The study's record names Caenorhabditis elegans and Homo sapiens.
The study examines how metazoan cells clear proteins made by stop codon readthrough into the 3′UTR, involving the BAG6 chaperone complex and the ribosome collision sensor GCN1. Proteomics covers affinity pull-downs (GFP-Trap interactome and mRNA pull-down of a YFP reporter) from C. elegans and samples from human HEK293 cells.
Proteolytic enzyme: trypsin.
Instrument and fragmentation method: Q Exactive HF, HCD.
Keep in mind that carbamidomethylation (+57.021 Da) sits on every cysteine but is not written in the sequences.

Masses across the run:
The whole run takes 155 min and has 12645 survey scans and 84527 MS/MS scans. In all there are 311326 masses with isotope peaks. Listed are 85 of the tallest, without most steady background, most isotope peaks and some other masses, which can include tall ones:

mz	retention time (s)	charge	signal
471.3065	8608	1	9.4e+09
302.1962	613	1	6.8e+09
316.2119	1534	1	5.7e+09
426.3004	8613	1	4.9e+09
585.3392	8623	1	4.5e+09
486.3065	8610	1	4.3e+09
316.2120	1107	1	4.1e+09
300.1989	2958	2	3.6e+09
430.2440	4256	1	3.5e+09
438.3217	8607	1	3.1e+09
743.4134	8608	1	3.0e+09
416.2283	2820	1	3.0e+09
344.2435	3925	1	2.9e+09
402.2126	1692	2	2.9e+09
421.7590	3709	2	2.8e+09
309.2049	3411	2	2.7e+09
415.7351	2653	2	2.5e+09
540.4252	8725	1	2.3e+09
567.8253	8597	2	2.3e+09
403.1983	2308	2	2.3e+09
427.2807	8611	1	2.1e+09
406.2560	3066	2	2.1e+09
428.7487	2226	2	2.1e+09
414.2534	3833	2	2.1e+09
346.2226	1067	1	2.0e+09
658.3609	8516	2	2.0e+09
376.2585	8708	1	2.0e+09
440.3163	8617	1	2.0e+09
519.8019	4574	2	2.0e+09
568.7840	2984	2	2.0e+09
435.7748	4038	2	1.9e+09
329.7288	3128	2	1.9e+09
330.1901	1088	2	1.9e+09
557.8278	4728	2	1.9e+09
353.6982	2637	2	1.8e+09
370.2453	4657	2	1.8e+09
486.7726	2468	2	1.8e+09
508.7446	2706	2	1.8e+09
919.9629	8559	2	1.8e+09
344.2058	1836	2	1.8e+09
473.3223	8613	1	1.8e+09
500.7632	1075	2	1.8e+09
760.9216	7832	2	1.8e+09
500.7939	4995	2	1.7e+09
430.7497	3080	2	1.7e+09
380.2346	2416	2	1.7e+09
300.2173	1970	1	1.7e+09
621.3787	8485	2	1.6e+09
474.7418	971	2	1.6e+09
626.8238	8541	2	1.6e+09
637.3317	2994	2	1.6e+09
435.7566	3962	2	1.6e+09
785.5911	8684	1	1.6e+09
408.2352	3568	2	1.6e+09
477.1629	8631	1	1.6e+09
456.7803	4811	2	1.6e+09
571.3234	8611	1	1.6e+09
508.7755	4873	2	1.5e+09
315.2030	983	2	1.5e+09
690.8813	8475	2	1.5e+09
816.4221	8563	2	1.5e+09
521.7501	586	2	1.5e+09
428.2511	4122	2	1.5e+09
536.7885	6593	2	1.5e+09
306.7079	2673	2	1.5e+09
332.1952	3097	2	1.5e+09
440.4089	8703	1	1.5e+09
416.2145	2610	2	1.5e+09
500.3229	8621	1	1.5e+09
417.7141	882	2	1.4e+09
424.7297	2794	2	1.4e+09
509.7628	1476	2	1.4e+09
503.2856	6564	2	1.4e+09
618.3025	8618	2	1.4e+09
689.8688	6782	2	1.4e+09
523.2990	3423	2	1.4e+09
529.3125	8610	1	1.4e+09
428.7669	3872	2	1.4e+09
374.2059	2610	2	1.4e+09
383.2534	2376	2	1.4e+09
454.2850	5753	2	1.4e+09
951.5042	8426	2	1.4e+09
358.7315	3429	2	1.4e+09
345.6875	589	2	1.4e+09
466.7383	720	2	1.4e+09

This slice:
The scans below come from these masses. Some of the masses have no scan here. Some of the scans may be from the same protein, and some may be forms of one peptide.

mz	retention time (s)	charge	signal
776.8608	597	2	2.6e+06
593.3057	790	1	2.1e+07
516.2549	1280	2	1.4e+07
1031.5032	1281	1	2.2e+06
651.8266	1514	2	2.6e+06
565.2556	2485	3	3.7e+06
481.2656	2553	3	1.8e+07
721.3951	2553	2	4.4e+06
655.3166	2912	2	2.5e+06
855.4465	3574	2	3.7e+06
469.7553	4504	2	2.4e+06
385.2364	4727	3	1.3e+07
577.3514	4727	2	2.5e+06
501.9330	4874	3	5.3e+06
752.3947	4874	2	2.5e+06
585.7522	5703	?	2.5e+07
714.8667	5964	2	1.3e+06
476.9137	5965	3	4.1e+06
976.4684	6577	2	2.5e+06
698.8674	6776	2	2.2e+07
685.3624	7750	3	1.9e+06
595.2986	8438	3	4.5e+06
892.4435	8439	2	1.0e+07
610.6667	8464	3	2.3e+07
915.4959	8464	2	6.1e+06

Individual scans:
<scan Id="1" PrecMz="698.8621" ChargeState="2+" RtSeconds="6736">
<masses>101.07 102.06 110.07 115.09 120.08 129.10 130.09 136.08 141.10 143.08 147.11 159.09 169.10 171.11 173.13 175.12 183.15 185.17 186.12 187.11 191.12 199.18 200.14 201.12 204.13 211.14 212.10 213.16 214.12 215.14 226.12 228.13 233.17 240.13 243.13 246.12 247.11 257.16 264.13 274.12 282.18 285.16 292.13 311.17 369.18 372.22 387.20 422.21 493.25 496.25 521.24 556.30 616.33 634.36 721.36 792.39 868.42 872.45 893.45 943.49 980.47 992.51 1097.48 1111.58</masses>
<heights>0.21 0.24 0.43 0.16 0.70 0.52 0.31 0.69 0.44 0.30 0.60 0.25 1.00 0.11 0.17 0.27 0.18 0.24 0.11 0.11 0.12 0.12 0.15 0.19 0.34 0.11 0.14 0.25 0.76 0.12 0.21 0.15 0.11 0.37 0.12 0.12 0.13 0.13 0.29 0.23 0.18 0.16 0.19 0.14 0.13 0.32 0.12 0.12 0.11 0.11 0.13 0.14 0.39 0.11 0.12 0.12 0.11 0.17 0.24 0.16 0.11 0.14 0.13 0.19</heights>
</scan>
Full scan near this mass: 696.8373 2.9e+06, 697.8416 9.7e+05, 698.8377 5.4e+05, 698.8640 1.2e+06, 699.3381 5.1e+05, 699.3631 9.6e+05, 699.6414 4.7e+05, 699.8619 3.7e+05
Possible peptides:
- QYIVTAVEASMGK: 0.99
Protein: Uncharacterized transporter slc-17.2 (C38C10.2, Q03567)
Annotation: 147.11 y1; 204.13 y2; 422.21 y4; 493.25 y5; 721.36 y7; 792.39 y8; 893.45 y9; 992.51 y10; 292.13 b2; 129.10 y1-H2O; 130.09 y1-NH3; 186.12 y2-H2O; 187.11 y2-NH3; 274.12 b2-H2O; 387.20 b3-H2O; 101.07 a1; 264.13 a2; 102.06 imm. E; 136.08 imm. Y

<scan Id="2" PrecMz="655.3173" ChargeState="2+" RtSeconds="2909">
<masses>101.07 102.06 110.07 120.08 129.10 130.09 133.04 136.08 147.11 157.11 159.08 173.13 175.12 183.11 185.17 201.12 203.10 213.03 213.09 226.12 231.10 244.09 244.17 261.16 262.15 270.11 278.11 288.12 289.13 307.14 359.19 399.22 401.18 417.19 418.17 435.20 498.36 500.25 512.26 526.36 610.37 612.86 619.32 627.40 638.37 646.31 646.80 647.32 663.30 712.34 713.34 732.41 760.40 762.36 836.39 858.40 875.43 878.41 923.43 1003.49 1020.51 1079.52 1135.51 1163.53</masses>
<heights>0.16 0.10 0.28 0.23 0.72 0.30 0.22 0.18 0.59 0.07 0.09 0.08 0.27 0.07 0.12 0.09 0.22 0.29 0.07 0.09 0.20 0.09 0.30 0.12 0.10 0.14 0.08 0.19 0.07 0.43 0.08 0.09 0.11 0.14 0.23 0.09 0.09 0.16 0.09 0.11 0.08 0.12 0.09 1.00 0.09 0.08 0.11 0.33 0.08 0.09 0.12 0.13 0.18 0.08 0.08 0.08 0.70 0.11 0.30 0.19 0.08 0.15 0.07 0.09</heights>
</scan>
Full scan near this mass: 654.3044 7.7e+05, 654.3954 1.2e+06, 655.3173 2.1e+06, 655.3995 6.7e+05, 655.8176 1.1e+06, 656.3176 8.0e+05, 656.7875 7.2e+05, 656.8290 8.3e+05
Possible peptides:
- RDEVFLDQCK: 0.99
Protein: Pyrroline-5-carboxylate reductase (pycr-1, Q21544)
Annotation: 147.11 y1; 307.14 y2; 435.20 y3; 401.18 b3; 500.25 b4; 647.32 b5; 760.40 b6; 875.43 b7; 1003.49 b8; 1163.53 b9; 129.10 y1-H2O; 130.09 y1-NH3; 289.13 y2-H2O; 417.19 y3-H2O; 418.17 y3-NH3; 1135.51 y9-H2O; 858.40 b7-NH3; 619.32 a5; 732.41 a6; 646.31 prec-H2O++; 646.80 prec-NH3++; 101.07 imm. Q; 102.06 imm. E; 120.08 imm. F; 133.04 imm. C(cam)

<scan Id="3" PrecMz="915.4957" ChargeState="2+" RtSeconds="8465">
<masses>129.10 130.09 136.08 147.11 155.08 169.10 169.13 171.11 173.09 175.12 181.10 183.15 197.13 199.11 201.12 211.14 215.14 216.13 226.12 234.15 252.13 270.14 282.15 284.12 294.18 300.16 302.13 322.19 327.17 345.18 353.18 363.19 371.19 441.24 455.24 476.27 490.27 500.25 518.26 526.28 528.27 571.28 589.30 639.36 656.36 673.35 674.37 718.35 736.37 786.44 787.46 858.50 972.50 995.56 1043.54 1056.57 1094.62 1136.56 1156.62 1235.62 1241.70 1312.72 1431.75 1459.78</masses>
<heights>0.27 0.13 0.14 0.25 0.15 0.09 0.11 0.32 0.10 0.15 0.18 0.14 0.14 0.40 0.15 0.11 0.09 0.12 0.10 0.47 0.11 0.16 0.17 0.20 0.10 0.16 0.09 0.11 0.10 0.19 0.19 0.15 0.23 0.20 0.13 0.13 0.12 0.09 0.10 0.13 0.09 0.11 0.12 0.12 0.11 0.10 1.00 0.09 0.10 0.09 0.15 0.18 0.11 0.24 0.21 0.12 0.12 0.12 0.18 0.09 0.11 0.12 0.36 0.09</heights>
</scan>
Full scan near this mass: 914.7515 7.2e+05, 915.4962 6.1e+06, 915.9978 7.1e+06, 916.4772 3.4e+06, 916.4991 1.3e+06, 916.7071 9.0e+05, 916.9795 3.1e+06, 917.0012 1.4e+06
Possible peptides:
- TPTAFAFVHAIPTLESK: 0.99
Protein: DNA polymerase V (CELE_K04C2.2, Q21210)
Annotation: 147.11 y1; 234.15 y2; 363.19 y3; 476.27 y4; 674.37 y6; 787.46 y7; 858.50 y8; 995.56 y9; 1094.62 y10; 1241.70 y11; 1312.72 y12; 1459.78 y13; 199.11 b2; 300.16 b3; 371.19 b4; 518.26 b5; 589.30 b6; 736.37 b7; 972.50 b9; 1043.54 b10; 1156.62 b11; 129.10 y1-H2O; 130.09 y1-NH3; 216.13 y2-H2O; 345.18 y3-H2O; 656.36 y6-H2O; 181.10 b2-H2O; 282.15 b3-H2O; 353.18 b4-H2O; 500.25 b5-H2O; 571.28 b6-H2O; 718.35 b7-H2O; 171.11 a2; 490.27 a5; 155.08 internal-TA-H2O; 173.09 internal-TA; 183.15 internal-IP-CO; 197.13 internal-TL-H2O; 211.14 internal-IP; 215.14 internal-TL; 252.13 internal-PTA-H2O; 270.14 internal-PTA; 322.19 internal-HAI; 441.24 internal-PTLE; 455.24 internal-AFVH; 528.27 internal-PTLES

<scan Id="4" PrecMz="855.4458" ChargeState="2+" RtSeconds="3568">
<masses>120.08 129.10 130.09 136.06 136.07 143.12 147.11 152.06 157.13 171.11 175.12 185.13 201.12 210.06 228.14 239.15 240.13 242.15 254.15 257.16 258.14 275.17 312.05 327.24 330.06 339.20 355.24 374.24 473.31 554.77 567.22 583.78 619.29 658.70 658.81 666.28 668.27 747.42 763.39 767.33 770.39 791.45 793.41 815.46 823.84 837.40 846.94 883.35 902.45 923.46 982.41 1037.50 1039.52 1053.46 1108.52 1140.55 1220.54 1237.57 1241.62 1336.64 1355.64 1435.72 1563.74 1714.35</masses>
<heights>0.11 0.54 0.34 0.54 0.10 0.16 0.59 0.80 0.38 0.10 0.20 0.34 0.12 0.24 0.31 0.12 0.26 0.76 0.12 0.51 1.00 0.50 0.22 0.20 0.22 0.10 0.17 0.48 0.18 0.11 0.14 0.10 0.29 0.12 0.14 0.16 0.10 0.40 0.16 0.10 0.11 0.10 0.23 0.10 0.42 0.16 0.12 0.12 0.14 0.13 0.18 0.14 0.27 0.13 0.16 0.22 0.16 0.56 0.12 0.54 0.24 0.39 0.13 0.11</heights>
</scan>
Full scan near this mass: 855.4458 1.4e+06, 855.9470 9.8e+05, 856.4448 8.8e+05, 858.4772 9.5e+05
Possible peptides:
- ALGLNTTHDNAEVVQK: 0.99
Protein: Pyrroline-5-carboxylate reductase (pycr-1, Q21544)
Annotation: 147.11 y1; 275.17 y2; 374.24 y3; 473.31 y4; 902.45 y8; 1039.52 y9; 1140.55 y10; 1241.62 y11; 1355.64 y12; 763.39 y14++; 185.13 b2; 242.15 b3; 355.24 b4; 923.46 b9; 1037.50 b10; 1108.52 b11; 554.77 b11++; 1237.57 b12; 619.29 b12++; 1336.64 b13; 1435.72 b14; 129.10 y1-H2O; 130.09 y1-NH3; 257.16 y2-H2O; 258.14 y2-NH3; 1220.54 b12-NH3; 157.13 a2; 327.24 a4; 846.94 prec-NH3++; 143.12 internal-LG-CO; 171.11 internal-LG; 228.14 internal-LN

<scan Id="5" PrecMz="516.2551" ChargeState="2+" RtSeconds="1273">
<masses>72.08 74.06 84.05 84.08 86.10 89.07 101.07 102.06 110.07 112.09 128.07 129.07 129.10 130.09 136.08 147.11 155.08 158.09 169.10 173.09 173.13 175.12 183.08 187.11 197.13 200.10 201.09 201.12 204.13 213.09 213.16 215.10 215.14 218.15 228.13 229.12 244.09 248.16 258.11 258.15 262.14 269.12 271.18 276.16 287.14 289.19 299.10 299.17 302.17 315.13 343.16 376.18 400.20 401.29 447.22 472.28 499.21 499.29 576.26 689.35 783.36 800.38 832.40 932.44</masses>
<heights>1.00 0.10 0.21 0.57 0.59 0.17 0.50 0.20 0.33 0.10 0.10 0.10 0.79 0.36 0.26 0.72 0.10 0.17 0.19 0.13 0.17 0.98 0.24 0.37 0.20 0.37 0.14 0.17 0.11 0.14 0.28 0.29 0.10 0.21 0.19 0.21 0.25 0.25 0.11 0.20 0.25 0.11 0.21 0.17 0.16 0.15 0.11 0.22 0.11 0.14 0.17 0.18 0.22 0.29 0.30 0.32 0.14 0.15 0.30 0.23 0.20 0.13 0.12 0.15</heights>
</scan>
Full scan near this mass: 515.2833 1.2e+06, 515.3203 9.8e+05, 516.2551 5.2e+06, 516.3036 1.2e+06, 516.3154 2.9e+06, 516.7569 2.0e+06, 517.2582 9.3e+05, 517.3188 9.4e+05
Possible peptides:
- VDQLEANDK: 0.99
Protein: Sulfhydryl oxidase (CELE_F47B7.2, H2KZY5)
Annotation: 147.11 y1; 262.14 y2; 376.18 y3; 447.22 y4; 576.26 y5; 689.35 y6; 932.44 y8; 215.10 b2; 343.16 b3; 129.10 y1-H2O; 130.09 y1-NH3; 800.38 y7-NH3; 400.20 y7-H2O++; 187.11 a2; 315.13 internal-EAN; 72.08 imm. V; 84.05 imm. E-H2O; 84.08 imm. K-NH3; 86.10 imm. L/I; 101.07 imm. Q; 102.06 imm. E

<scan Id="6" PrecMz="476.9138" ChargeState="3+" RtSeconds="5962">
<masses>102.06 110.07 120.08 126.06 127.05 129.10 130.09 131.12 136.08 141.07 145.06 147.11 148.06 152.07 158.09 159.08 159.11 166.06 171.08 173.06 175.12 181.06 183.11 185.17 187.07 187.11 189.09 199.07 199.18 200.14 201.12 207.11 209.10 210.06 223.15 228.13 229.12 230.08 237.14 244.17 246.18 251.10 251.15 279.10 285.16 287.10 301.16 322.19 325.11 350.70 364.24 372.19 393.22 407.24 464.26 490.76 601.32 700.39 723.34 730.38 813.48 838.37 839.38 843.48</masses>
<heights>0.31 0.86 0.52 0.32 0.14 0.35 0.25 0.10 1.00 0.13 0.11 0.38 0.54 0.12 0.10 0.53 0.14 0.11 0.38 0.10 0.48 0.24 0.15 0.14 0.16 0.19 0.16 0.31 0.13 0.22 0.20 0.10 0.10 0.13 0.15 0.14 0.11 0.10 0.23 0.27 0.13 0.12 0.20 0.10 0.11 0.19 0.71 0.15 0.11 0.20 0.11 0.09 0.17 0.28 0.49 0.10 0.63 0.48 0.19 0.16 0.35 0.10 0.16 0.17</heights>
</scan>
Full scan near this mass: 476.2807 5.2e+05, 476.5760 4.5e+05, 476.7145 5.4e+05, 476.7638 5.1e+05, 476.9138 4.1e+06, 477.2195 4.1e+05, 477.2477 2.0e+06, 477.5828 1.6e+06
Possible peptides:
- ESGDNILVHAFAR: 0.99
Protein: NADAR domain-containing protein (CELE_F40F8.11, Q0G828)
Annotation: 175.12 y1; 393.22 y3; 464.26 y4; 601.32 y5; 301.16 y5++; 700.39 y6; 350.70 y6++; 813.48 y7; 407.24 y7++; 158.09 y1-NH3; 199.07 b2-H2O; 102.06 a1; 189.09 a2; 287.10 internal-GDN; 110.07 imm. H; 120.08 imm. F

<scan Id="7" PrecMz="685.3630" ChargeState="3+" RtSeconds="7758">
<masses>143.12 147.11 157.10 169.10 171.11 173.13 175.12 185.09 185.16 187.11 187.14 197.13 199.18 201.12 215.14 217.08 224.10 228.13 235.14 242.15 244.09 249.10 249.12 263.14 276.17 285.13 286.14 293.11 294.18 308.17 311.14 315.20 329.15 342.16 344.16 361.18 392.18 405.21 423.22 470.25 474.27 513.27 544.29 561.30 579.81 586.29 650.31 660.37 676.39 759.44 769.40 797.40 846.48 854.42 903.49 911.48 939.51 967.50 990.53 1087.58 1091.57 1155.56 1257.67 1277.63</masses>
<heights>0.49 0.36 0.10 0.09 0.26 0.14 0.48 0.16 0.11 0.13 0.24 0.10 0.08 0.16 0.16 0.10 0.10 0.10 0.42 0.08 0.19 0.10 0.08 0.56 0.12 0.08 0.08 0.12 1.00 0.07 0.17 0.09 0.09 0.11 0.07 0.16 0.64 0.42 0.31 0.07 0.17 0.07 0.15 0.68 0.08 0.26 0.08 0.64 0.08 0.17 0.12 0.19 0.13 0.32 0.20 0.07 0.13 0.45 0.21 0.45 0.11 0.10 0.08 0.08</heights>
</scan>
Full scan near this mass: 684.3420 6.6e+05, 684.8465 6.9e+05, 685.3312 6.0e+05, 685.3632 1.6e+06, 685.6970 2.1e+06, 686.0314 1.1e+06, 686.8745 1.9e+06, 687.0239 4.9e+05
Possible peptides:
- AVDQVFHGIPSGSVVSLADR: 0.99
Protein: Large ribosomal subunit protein uL15m (mrpl-15, Q9BPN6)
Annotation: 175.12 y1; 361.18 y3; 474.27 y4; 561.30 y5; 660.37 y6; 759.44 y7; 846.48 y8; 903.49 y9; 990.53 y10; 1087.58 y11; 544.29 y11++; 1257.67 y13; 171.11 b2; 286.14 b3; 513.27 b5; 797.40 b7; 854.42 b8; 967.50 b9; 344.16 y3-NH3; 1277.63 b13-H2O; 143.12 a2; 769.40 a7; 939.51 a9; 157.10 internal-PS-CO; 169.10 internal-SV-H2O; 173.13 internal-SL-CO; 185.09 internal-PS; 187.11 internal-SV; 201.12 internal-SL; 228.13 internal-QV; 244.09 internal-DQ; 285.13 internal-FH; 308.17 internal-HGI; 329.15 internal-PSGS; 342.16 internal-FHG

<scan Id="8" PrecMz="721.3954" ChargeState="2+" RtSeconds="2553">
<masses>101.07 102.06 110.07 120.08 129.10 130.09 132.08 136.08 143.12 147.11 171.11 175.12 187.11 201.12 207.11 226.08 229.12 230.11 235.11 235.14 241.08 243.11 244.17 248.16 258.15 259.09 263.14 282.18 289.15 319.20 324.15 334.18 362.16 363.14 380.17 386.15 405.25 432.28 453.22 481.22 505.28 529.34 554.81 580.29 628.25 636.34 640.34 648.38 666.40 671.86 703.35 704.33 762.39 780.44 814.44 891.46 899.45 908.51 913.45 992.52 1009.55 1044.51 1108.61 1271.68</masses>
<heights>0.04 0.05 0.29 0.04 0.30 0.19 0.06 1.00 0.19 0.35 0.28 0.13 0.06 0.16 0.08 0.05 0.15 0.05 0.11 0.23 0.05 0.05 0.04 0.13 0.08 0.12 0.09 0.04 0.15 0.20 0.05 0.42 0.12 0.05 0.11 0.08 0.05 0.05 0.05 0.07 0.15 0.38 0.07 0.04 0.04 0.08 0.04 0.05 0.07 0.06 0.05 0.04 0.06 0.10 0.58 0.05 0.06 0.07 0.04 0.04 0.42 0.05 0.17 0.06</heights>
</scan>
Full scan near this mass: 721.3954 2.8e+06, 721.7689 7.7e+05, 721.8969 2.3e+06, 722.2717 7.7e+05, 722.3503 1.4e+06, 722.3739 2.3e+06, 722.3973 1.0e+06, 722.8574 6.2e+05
Possible peptides:
- VAYVTQNHPIATK: 0.99
Protein: Sulfhydryl oxidase (CELE_F47B7.2, H2KZY5)
Annotation: 147.11 y1; 248.16 y2; 319.20 y3; 432.28 y4; 529.34 y5; 666.40 y6; 780.44 y7; 1009.55 y9; 505.28 y9++; 1108.61 y10; 554.81 y10++; 1271.68 y11; 636.34 y11++; 671.86 y12++; 171.11 b2; 334.18 b3; 913.45 b8; 129.10 y1-H2O; 130.09 y1-NH3; 648.38 y6-H2O; 891.46 y8-NH3; 992.52 y9-NH3; 143.12 a2; 201.12 internal-VT; 207.11 internal-AY-CO; 230.11 internal-TQ; 235.11 internal-AY; 235.14 internal-YV-CO; 243.11 internal-QN; 263.14 internal-YV; 282.18 internal-PIA; 380.17 internal-QNH; 481.22 internal-TQNH; 101.07 imm. Q; 110.07 imm. H; 136.08 imm. Y

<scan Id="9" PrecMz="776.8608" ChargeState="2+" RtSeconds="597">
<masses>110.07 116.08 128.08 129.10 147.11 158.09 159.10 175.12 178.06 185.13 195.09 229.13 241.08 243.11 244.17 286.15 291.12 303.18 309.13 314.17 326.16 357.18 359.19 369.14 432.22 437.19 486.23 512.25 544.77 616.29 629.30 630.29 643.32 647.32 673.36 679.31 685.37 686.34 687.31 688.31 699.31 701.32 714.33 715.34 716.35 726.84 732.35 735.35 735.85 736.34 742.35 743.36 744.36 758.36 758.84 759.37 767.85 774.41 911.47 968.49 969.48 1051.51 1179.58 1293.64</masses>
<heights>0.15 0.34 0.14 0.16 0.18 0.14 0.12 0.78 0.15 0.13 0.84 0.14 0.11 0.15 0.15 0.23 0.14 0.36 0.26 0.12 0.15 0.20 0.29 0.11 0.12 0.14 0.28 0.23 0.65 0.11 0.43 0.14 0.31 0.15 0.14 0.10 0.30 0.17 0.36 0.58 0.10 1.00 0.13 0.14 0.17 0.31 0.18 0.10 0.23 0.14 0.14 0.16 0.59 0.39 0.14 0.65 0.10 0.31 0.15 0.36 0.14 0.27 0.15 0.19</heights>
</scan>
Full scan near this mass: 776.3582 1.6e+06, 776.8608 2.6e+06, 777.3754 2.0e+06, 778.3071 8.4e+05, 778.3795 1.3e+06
Possible peptides:
- GHNQM(+15.99)GHTQGALER at M+1: 0.99
Protein: Large ribosomal subunit protein uL15m (mrpl-15, Q9BPN6)
Annotation: 175.12 y1; 673.36 y6; 774.41 y7; 911.47 y8; 968.49 y9; 195.09 b2; 309.13 b3; 437.19 b4; 158.09 y1-NH3; 286.15 y2-H2O; 1179.58 y11-CH4SO; 1293.64 y12-CH4SO; 291.12 b3-H2O; 744.36 prec-CH4SO++; 767.85 prec-NH3++; 314.17 internal-ALE; 110.07 imm. H

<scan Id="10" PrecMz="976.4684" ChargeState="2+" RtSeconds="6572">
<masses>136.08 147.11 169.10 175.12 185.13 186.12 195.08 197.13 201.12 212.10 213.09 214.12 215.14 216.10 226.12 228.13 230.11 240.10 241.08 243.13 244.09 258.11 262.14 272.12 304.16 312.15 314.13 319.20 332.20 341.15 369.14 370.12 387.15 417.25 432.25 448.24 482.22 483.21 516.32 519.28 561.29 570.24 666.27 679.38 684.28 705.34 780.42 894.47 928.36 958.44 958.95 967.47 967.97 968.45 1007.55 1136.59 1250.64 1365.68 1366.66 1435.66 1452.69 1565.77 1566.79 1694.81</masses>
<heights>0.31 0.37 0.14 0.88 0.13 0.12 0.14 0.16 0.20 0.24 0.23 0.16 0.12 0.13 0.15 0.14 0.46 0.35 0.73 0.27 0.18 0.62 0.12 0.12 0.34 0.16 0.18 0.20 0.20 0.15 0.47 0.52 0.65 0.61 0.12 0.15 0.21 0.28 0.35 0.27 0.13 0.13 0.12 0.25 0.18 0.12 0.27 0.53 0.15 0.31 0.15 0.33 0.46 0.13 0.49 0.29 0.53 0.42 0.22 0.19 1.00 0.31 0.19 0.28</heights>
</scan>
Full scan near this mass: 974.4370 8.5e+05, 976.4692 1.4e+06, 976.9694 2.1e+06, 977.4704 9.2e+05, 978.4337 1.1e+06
Possible peptides:
- QEELSDNELNTYVIER: 0.99
Protein: DNA polymerase V (CELE_K04C2.2, Q21210)
Annotation: 175.12 y1; 304.16 y2; 417.25 y3; 516.32 y4; 679.38 y5; 780.42 y6; 894.47 y7; 1007.55 y8; 1136.59 y9; 1250.64 y10; 1365.68 y11; 1452.69 y12; 1565.77 y13; 1694.81 y14; 258.11 b2; 387.15 b3; 1435.66 y12-NH3; 240.10 b2-H2O; 241.08 b2-NH3; 369.14 b3-H2O; 370.12 b3-NH3; 482.22 b4-H2O; 483.21 b4-NH3; 570.24 b5-NH3; 684.28 b6-H2O; 928.36 b8-NH3; 230.11 a2; 967.47 prec-H2O++; 967.97 prec-NH3++; 201.12 internal-LS; 215.14 internal-EL-CO; 216.10 internal-NT; 228.13 internal-LN; 243.13 internal-EL; 244.09 internal-NE; 136.08 imm. Y

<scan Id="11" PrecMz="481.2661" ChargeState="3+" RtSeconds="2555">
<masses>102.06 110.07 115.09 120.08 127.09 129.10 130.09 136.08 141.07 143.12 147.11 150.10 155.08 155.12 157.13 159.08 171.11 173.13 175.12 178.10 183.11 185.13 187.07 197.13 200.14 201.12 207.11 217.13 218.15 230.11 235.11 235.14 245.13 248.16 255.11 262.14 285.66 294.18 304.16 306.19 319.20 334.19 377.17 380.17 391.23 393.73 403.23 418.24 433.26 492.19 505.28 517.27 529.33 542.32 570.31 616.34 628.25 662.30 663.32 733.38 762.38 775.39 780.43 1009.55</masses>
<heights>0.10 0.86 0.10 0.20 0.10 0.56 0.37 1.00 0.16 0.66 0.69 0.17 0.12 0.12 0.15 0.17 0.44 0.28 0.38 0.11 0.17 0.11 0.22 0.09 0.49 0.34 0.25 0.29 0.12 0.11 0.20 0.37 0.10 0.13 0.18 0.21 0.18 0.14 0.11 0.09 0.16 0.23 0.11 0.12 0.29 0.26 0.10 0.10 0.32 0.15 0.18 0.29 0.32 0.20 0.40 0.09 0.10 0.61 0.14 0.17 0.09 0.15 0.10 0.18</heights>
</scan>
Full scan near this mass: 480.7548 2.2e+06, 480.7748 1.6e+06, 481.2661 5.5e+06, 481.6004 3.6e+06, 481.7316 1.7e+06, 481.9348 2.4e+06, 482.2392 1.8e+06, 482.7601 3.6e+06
Same neutral mass as scan 8, in a different charge state and at about the same time. The peaks in common include that scan's b2, y1, y2, y3, y5, y7, y9 and y9++.
Possible peptides:
- VAYVTQNHPIATK: 0.99
Protein: Sulfhydryl oxidase (CELE_F47B7.2, H2KZY5)
Annotation: 147.11 y1; 248.16 y2; 319.20 y3; 529.33 y5; 780.43 y7; 1009.55 y9; 505.28 y9++; 171.11 b2; 129.10 y1-H2O; 130.09 y1-NH3; 143.12 a2; 110.07 imm. H; 136.08 imm. Y

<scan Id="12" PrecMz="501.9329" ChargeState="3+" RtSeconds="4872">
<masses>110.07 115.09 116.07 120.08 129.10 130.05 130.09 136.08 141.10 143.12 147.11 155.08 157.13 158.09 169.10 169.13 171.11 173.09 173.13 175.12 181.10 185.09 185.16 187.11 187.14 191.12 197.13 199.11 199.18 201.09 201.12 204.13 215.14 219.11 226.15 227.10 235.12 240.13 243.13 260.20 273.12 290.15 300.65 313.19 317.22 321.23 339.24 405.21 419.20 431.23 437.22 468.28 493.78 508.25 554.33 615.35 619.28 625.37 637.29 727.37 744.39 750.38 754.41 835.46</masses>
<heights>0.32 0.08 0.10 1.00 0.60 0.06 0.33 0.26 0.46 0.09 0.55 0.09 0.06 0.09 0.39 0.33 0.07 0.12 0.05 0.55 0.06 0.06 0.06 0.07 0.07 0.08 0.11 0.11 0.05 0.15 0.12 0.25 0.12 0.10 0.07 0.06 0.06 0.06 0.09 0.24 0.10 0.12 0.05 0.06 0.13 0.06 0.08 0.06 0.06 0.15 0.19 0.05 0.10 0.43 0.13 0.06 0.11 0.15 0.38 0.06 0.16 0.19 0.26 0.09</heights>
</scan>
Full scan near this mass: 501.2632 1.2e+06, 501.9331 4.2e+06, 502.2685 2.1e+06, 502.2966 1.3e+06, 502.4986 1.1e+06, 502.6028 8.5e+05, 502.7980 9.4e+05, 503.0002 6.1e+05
Possible peptides:
- KPLSQAELEAFDR: 0.99
Protein: Probable phospholipid-transporting ATPase tat-5 (tat-5, G5EBH1)
Annotation: 175.12 y1; 290.15 y2; 437.22 y3; 219.11 y3++; 508.25 y4; 637.29 y5; 750.38 y6; 226.15 b2; 339.24 b3; 554.33 b5; 625.37 b6; 313.19 b6++; 754.41 b7; 158.09 y1-NH3; 273.12 y2-NH3; 619.28 y5-H2O; 321.23 b3-H2O; 120.08 imm. F

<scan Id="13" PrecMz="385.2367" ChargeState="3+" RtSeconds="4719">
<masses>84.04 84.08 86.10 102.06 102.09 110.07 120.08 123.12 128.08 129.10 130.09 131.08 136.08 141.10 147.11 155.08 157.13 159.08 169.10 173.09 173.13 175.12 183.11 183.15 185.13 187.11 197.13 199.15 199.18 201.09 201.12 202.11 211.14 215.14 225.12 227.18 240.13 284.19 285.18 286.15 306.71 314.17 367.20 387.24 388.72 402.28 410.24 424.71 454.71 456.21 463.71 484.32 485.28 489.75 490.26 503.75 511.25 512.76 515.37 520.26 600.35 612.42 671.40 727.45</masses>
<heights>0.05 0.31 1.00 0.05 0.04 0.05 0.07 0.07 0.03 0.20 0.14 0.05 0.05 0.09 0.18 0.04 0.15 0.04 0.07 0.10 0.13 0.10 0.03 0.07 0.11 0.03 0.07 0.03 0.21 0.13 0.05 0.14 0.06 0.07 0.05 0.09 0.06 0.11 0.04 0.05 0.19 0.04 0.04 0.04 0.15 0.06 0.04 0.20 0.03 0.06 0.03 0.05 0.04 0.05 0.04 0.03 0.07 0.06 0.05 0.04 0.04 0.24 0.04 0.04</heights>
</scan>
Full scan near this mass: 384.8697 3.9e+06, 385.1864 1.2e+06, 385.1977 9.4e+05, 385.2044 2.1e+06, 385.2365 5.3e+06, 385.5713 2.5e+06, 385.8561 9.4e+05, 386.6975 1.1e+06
Possible peptides:
- LAELDPLVRK: 0.99
Protein: DNA polymerase V (CELE_K04C2.2, Q21210)
Annotation: 147.11 y1; 402.28 y3; 515.37 y4; 612.42 y5; 306.71 y5++; 727.45 y6; 185.13 b2; 314.17 b3; 129.10 y1-H2O; 130.09 y1-NH3; 157.13 a2; 84.04 imm. E-H2O; 84.08 imm. K-NH3; 86.10 imm. L/I; 102.06 imm. E

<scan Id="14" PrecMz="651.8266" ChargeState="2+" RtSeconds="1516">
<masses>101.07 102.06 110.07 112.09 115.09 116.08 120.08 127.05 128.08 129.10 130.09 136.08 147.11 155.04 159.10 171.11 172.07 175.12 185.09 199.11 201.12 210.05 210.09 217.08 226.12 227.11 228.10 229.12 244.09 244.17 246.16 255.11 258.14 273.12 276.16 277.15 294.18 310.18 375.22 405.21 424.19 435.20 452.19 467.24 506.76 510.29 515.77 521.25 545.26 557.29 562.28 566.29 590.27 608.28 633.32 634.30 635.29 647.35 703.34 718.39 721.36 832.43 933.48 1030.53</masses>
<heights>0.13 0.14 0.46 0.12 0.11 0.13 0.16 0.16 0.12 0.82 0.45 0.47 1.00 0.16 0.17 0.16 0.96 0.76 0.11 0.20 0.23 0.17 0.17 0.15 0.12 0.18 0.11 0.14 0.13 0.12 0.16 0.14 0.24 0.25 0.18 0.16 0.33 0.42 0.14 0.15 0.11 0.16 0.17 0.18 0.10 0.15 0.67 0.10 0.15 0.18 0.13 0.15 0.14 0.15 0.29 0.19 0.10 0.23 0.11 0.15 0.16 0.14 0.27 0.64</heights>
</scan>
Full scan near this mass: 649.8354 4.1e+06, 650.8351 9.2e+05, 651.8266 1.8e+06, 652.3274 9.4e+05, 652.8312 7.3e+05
Possible peptides:
- GNTPTNAHSIYK: 0.99
Protein: Leucine aminopeptidase 1 (lap-1, P34629)
Annotation: 147.11 y1; 310.18 y2; 510.29 y4; 647.35 y5; 718.39 y6; 832.43 y7; 933.48 y8; 467.24 y8++; 1030.53 y9; 515.77 y9++; 172.07 b2; 273.12 b3; 129.10 y1-H2O; 130.09 y1-NH3; 506.76 y9-H2O++; 557.29 y10-H2O++; 155.04 b2-NH3; 255.11 b3-H2O; 171.11 internal-TP-CO; 199.11 internal-TP; 201.12 internal-SI; 277.15 internal-IY; 424.19 internal-TNAH; 521.25 internal-PTNAH; 608.28 internal-PTNAHS; 110.07 imm. H; 136.08 imm. Y

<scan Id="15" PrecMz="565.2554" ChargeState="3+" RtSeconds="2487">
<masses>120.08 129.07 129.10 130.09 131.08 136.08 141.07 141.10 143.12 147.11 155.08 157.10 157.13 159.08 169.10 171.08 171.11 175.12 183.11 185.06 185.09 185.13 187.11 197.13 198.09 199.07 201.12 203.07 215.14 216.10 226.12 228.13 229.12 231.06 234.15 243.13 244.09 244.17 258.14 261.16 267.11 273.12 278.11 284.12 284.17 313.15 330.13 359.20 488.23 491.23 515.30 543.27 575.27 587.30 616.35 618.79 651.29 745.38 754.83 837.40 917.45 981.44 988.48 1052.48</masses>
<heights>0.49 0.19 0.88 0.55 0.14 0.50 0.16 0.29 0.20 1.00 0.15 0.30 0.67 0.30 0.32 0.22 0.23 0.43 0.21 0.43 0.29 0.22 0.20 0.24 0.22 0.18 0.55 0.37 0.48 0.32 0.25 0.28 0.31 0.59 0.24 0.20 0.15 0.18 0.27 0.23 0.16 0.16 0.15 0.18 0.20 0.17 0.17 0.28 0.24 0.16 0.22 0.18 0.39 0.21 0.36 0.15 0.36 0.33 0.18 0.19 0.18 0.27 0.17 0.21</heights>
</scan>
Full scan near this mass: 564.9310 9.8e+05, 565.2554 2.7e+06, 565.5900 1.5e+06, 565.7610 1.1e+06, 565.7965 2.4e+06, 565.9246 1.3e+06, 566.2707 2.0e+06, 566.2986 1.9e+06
Possible peptides:
- DDVQSPAGSSVYGM(+15.99)HK: 0.99
Protein: Pyrroline-5-carboxylate reductase (pycr-1, Q21544)
Annotation: 147.11 y1; 284.17 y2; 488.23 y4; 651.29 y5; 837.40 y7; 981.44 y9; 491.23 y9++; 1052.48 y10; 575.27 y11++; 618.79 y12++; 231.06 b2; 330.13 b3; 129.10 y1-H2O; 130.09 y1-NH3; 587.30 y5-CH4SO; 917.45 y9-CH4SO; 988.48 y10-CH4SO; 543.27 y11-CH4SO++; 203.07 a2; 198.09 internal-AGS-H2O; 216.10 internal-AGS; 226.12 internal-PAG; 313.15 internal-QSP; 136.08 imm. Y

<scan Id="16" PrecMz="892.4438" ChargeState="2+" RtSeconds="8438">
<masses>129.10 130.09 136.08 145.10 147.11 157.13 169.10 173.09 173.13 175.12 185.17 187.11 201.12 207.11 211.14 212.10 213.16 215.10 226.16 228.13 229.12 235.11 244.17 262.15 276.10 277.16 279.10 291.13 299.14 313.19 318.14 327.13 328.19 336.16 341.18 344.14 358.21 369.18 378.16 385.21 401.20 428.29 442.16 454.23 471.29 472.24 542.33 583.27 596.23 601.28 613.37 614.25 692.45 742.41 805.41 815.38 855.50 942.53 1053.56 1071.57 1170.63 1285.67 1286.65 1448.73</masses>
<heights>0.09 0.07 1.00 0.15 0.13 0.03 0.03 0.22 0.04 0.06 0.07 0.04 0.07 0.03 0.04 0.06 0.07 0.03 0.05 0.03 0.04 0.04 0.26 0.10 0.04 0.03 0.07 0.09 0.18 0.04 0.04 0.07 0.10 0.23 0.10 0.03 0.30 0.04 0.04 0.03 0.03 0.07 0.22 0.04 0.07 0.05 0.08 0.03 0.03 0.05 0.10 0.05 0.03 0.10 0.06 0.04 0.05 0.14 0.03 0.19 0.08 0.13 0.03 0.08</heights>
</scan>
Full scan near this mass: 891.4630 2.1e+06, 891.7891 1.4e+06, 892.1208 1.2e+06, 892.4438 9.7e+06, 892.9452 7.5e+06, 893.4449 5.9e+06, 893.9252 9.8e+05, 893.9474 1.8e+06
Possible peptides:
- TAYYDVESLEAAINPK: 0.99
Protein: Large ribosomal subunit protein uL15m (mrpl-15, Q9BPN6)
Annotation: 147.11 y1; 244.17 y2; 358.21 y3; 471.29 y4; 542.33 y5; 613.37 y6; 742.41 y7; 855.50 y8; 942.53 y9; 1071.57 y10; 1170.63 y11; 1285.67 y12; 1448.73 y13; 173.09 b2; 336.16 b3; 614.25 b5; 129.10 y1-H2O; 130.09 y1-NH3; 226.16 y2-H2O; 341.18 y3-NH3; 1053.56 y10-H2O; 318.14 b3-H2O; 596.23 b5-H2O; 145.10 a2; 173.13 internal-SL-CO; 187.11 internal-DV-CO; 201.12 internal-SL; 207.11 internal-AY-CO; 212.10 internal-NP; 215.10 internal-DV; 228.13 internal-IN; 229.12 internal-VE; 235.11 internal-AY; 279.10 internal-YD; 299.14 internal-YY-CO; 327.13 internal-YY; 344.14 internal-DVE; 378.16 internal-YDV; 385.21 internal-LEAA; 401.20 internal-SLEA; 442.16 internal-YYD; 136.08 imm. Y

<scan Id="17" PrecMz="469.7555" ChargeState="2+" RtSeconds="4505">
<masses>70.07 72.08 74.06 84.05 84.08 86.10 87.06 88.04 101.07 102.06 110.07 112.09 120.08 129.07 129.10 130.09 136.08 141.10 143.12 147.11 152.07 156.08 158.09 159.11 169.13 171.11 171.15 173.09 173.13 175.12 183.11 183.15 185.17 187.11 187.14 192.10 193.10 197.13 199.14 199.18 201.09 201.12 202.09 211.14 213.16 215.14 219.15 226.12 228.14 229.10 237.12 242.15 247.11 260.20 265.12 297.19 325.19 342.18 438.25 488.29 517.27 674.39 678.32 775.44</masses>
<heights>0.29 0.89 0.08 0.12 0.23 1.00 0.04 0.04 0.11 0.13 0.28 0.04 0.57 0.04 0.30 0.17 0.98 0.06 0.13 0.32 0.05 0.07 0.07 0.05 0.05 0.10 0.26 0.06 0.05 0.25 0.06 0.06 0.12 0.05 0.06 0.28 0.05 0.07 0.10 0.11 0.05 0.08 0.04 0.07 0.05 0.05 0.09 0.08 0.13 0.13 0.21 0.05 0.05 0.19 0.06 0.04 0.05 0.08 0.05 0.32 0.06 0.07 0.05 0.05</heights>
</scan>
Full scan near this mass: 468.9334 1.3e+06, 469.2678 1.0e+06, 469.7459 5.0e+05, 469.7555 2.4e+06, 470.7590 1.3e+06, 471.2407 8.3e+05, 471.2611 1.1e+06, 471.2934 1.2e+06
Possible peptides:
- YTSVPMLK: 0.95
Protein: Leucine aminopeptidase 1 (lap-1, P34629)
Annotation: 147.11 y1; 260.20 y2; 488.29 y4; 674.39 y6; 775.44 y7; 265.12 b2; 129.10 y1-H2O; 130.09 y1-NH3; 247.11 b2-H2O; 237.12 a2; 159.11 internal-SV-CO; 169.13 internal-VP-CO; 187.11 internal-SV; 197.13 internal-VP; 229.10 internal-PM; 342.18 internal-PML; 70.07 imm. P; 72.08 imm. V; 74.06 imm. T; 84.08 imm. K-NH3; 86.10 imm. L/I; 136.08 imm. Y

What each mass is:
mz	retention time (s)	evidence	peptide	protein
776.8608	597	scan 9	GHNQM(+15.99)GHTQGALER at M+1	mrpl-15
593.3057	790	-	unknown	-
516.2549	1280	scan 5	VDQLEANDK	Sulfhydryl oxidase (H2KZY5)
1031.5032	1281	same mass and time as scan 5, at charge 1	VDQLEANDK	Sulfhydryl oxidase (H2KZY5)
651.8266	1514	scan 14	GNTPTNAHSIYK	lap-1
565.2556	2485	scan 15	DDVQSPAGSSVYGM(+15.99)HK	pycr-1
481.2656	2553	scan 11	VAYVTQNHPIATK	Sulfhydryl oxidase (H2KZY5)
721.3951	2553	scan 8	VAYVTQNHPIATK	Sulfhydryl oxidase (H2KZY5)
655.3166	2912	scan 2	RDEVFLDQCK	pycr-1
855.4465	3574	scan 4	ALGLNTTHDNAEVVQK	pycr-1
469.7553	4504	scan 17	YTSVPMLK	lap-1
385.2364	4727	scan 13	LAELDPLVRK	DNA polymerase V (Q21210)
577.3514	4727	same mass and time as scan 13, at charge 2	LAELDPLVRK	DNA polymerase V (Q21210)
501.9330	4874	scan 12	KPLSQAELEAFDR	tat-5
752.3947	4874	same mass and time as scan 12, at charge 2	KPLSQAELEAFDR	tat-5
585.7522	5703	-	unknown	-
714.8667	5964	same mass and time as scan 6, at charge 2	ESGDNILVHAFAR	NADAR domain-containing protein (Q0G828)
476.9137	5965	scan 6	ESGDNILVHAFAR	NADAR domain-containing protein (Q0G828)
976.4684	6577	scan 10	QEELSDNELNTYVIER	DNA polymerase V (Q21210)
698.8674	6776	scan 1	QYIVTAVEASMGK	C38C10.2
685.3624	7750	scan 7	AVDQVFHGIPSGSVVSLADR	mrpl-15
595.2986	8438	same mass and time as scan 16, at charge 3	TAYYDVESLEAAINPK	mrpl-15
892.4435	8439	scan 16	TAYYDVESLEAAINPK	mrpl-15
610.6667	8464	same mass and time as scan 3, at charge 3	TPTAFAFVHAIPTLESK	DNA polymerase V (Q21210)
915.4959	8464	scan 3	TPTAFAFVHAIPTLESK	DNA polymerase V (Q21210)

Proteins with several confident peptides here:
- Scans 2, 4 and 15: 3 peptides of Pyrroline-5-carboxylate reductase (pycr-1, Q21544). These scans cover residues 37-62 and 226-241 of its 293 residues.
- Scans 3, 10 and 13: 3 peptides of DNA polymerase V (CELE_K04C2.2, Q21210). These scans cover residues 14-23, 33-48 and 548-564 of its 990 residues.
- Scans 5, 8 and 11: 2 peptides of Sulfhydryl oxidase (CELE_F47B7.2, H2KZY5). These scans cover residues 227-239 and 589-597 of its 678 residues.
- Scans 7, 9 and 16: 3 peptides of Large ribosomal subunit protein uL15m (mrpl-15, Q9BPN6). These scans cover residues 43-56, 176-191 and 255-274 of its 298 residues.
- Scans 14 and 17: 2 peptides of Leucine aminopeptidase 1 (lap-1, P34629). These scans cover residues 84-95 and 483-490 of its 491 residues.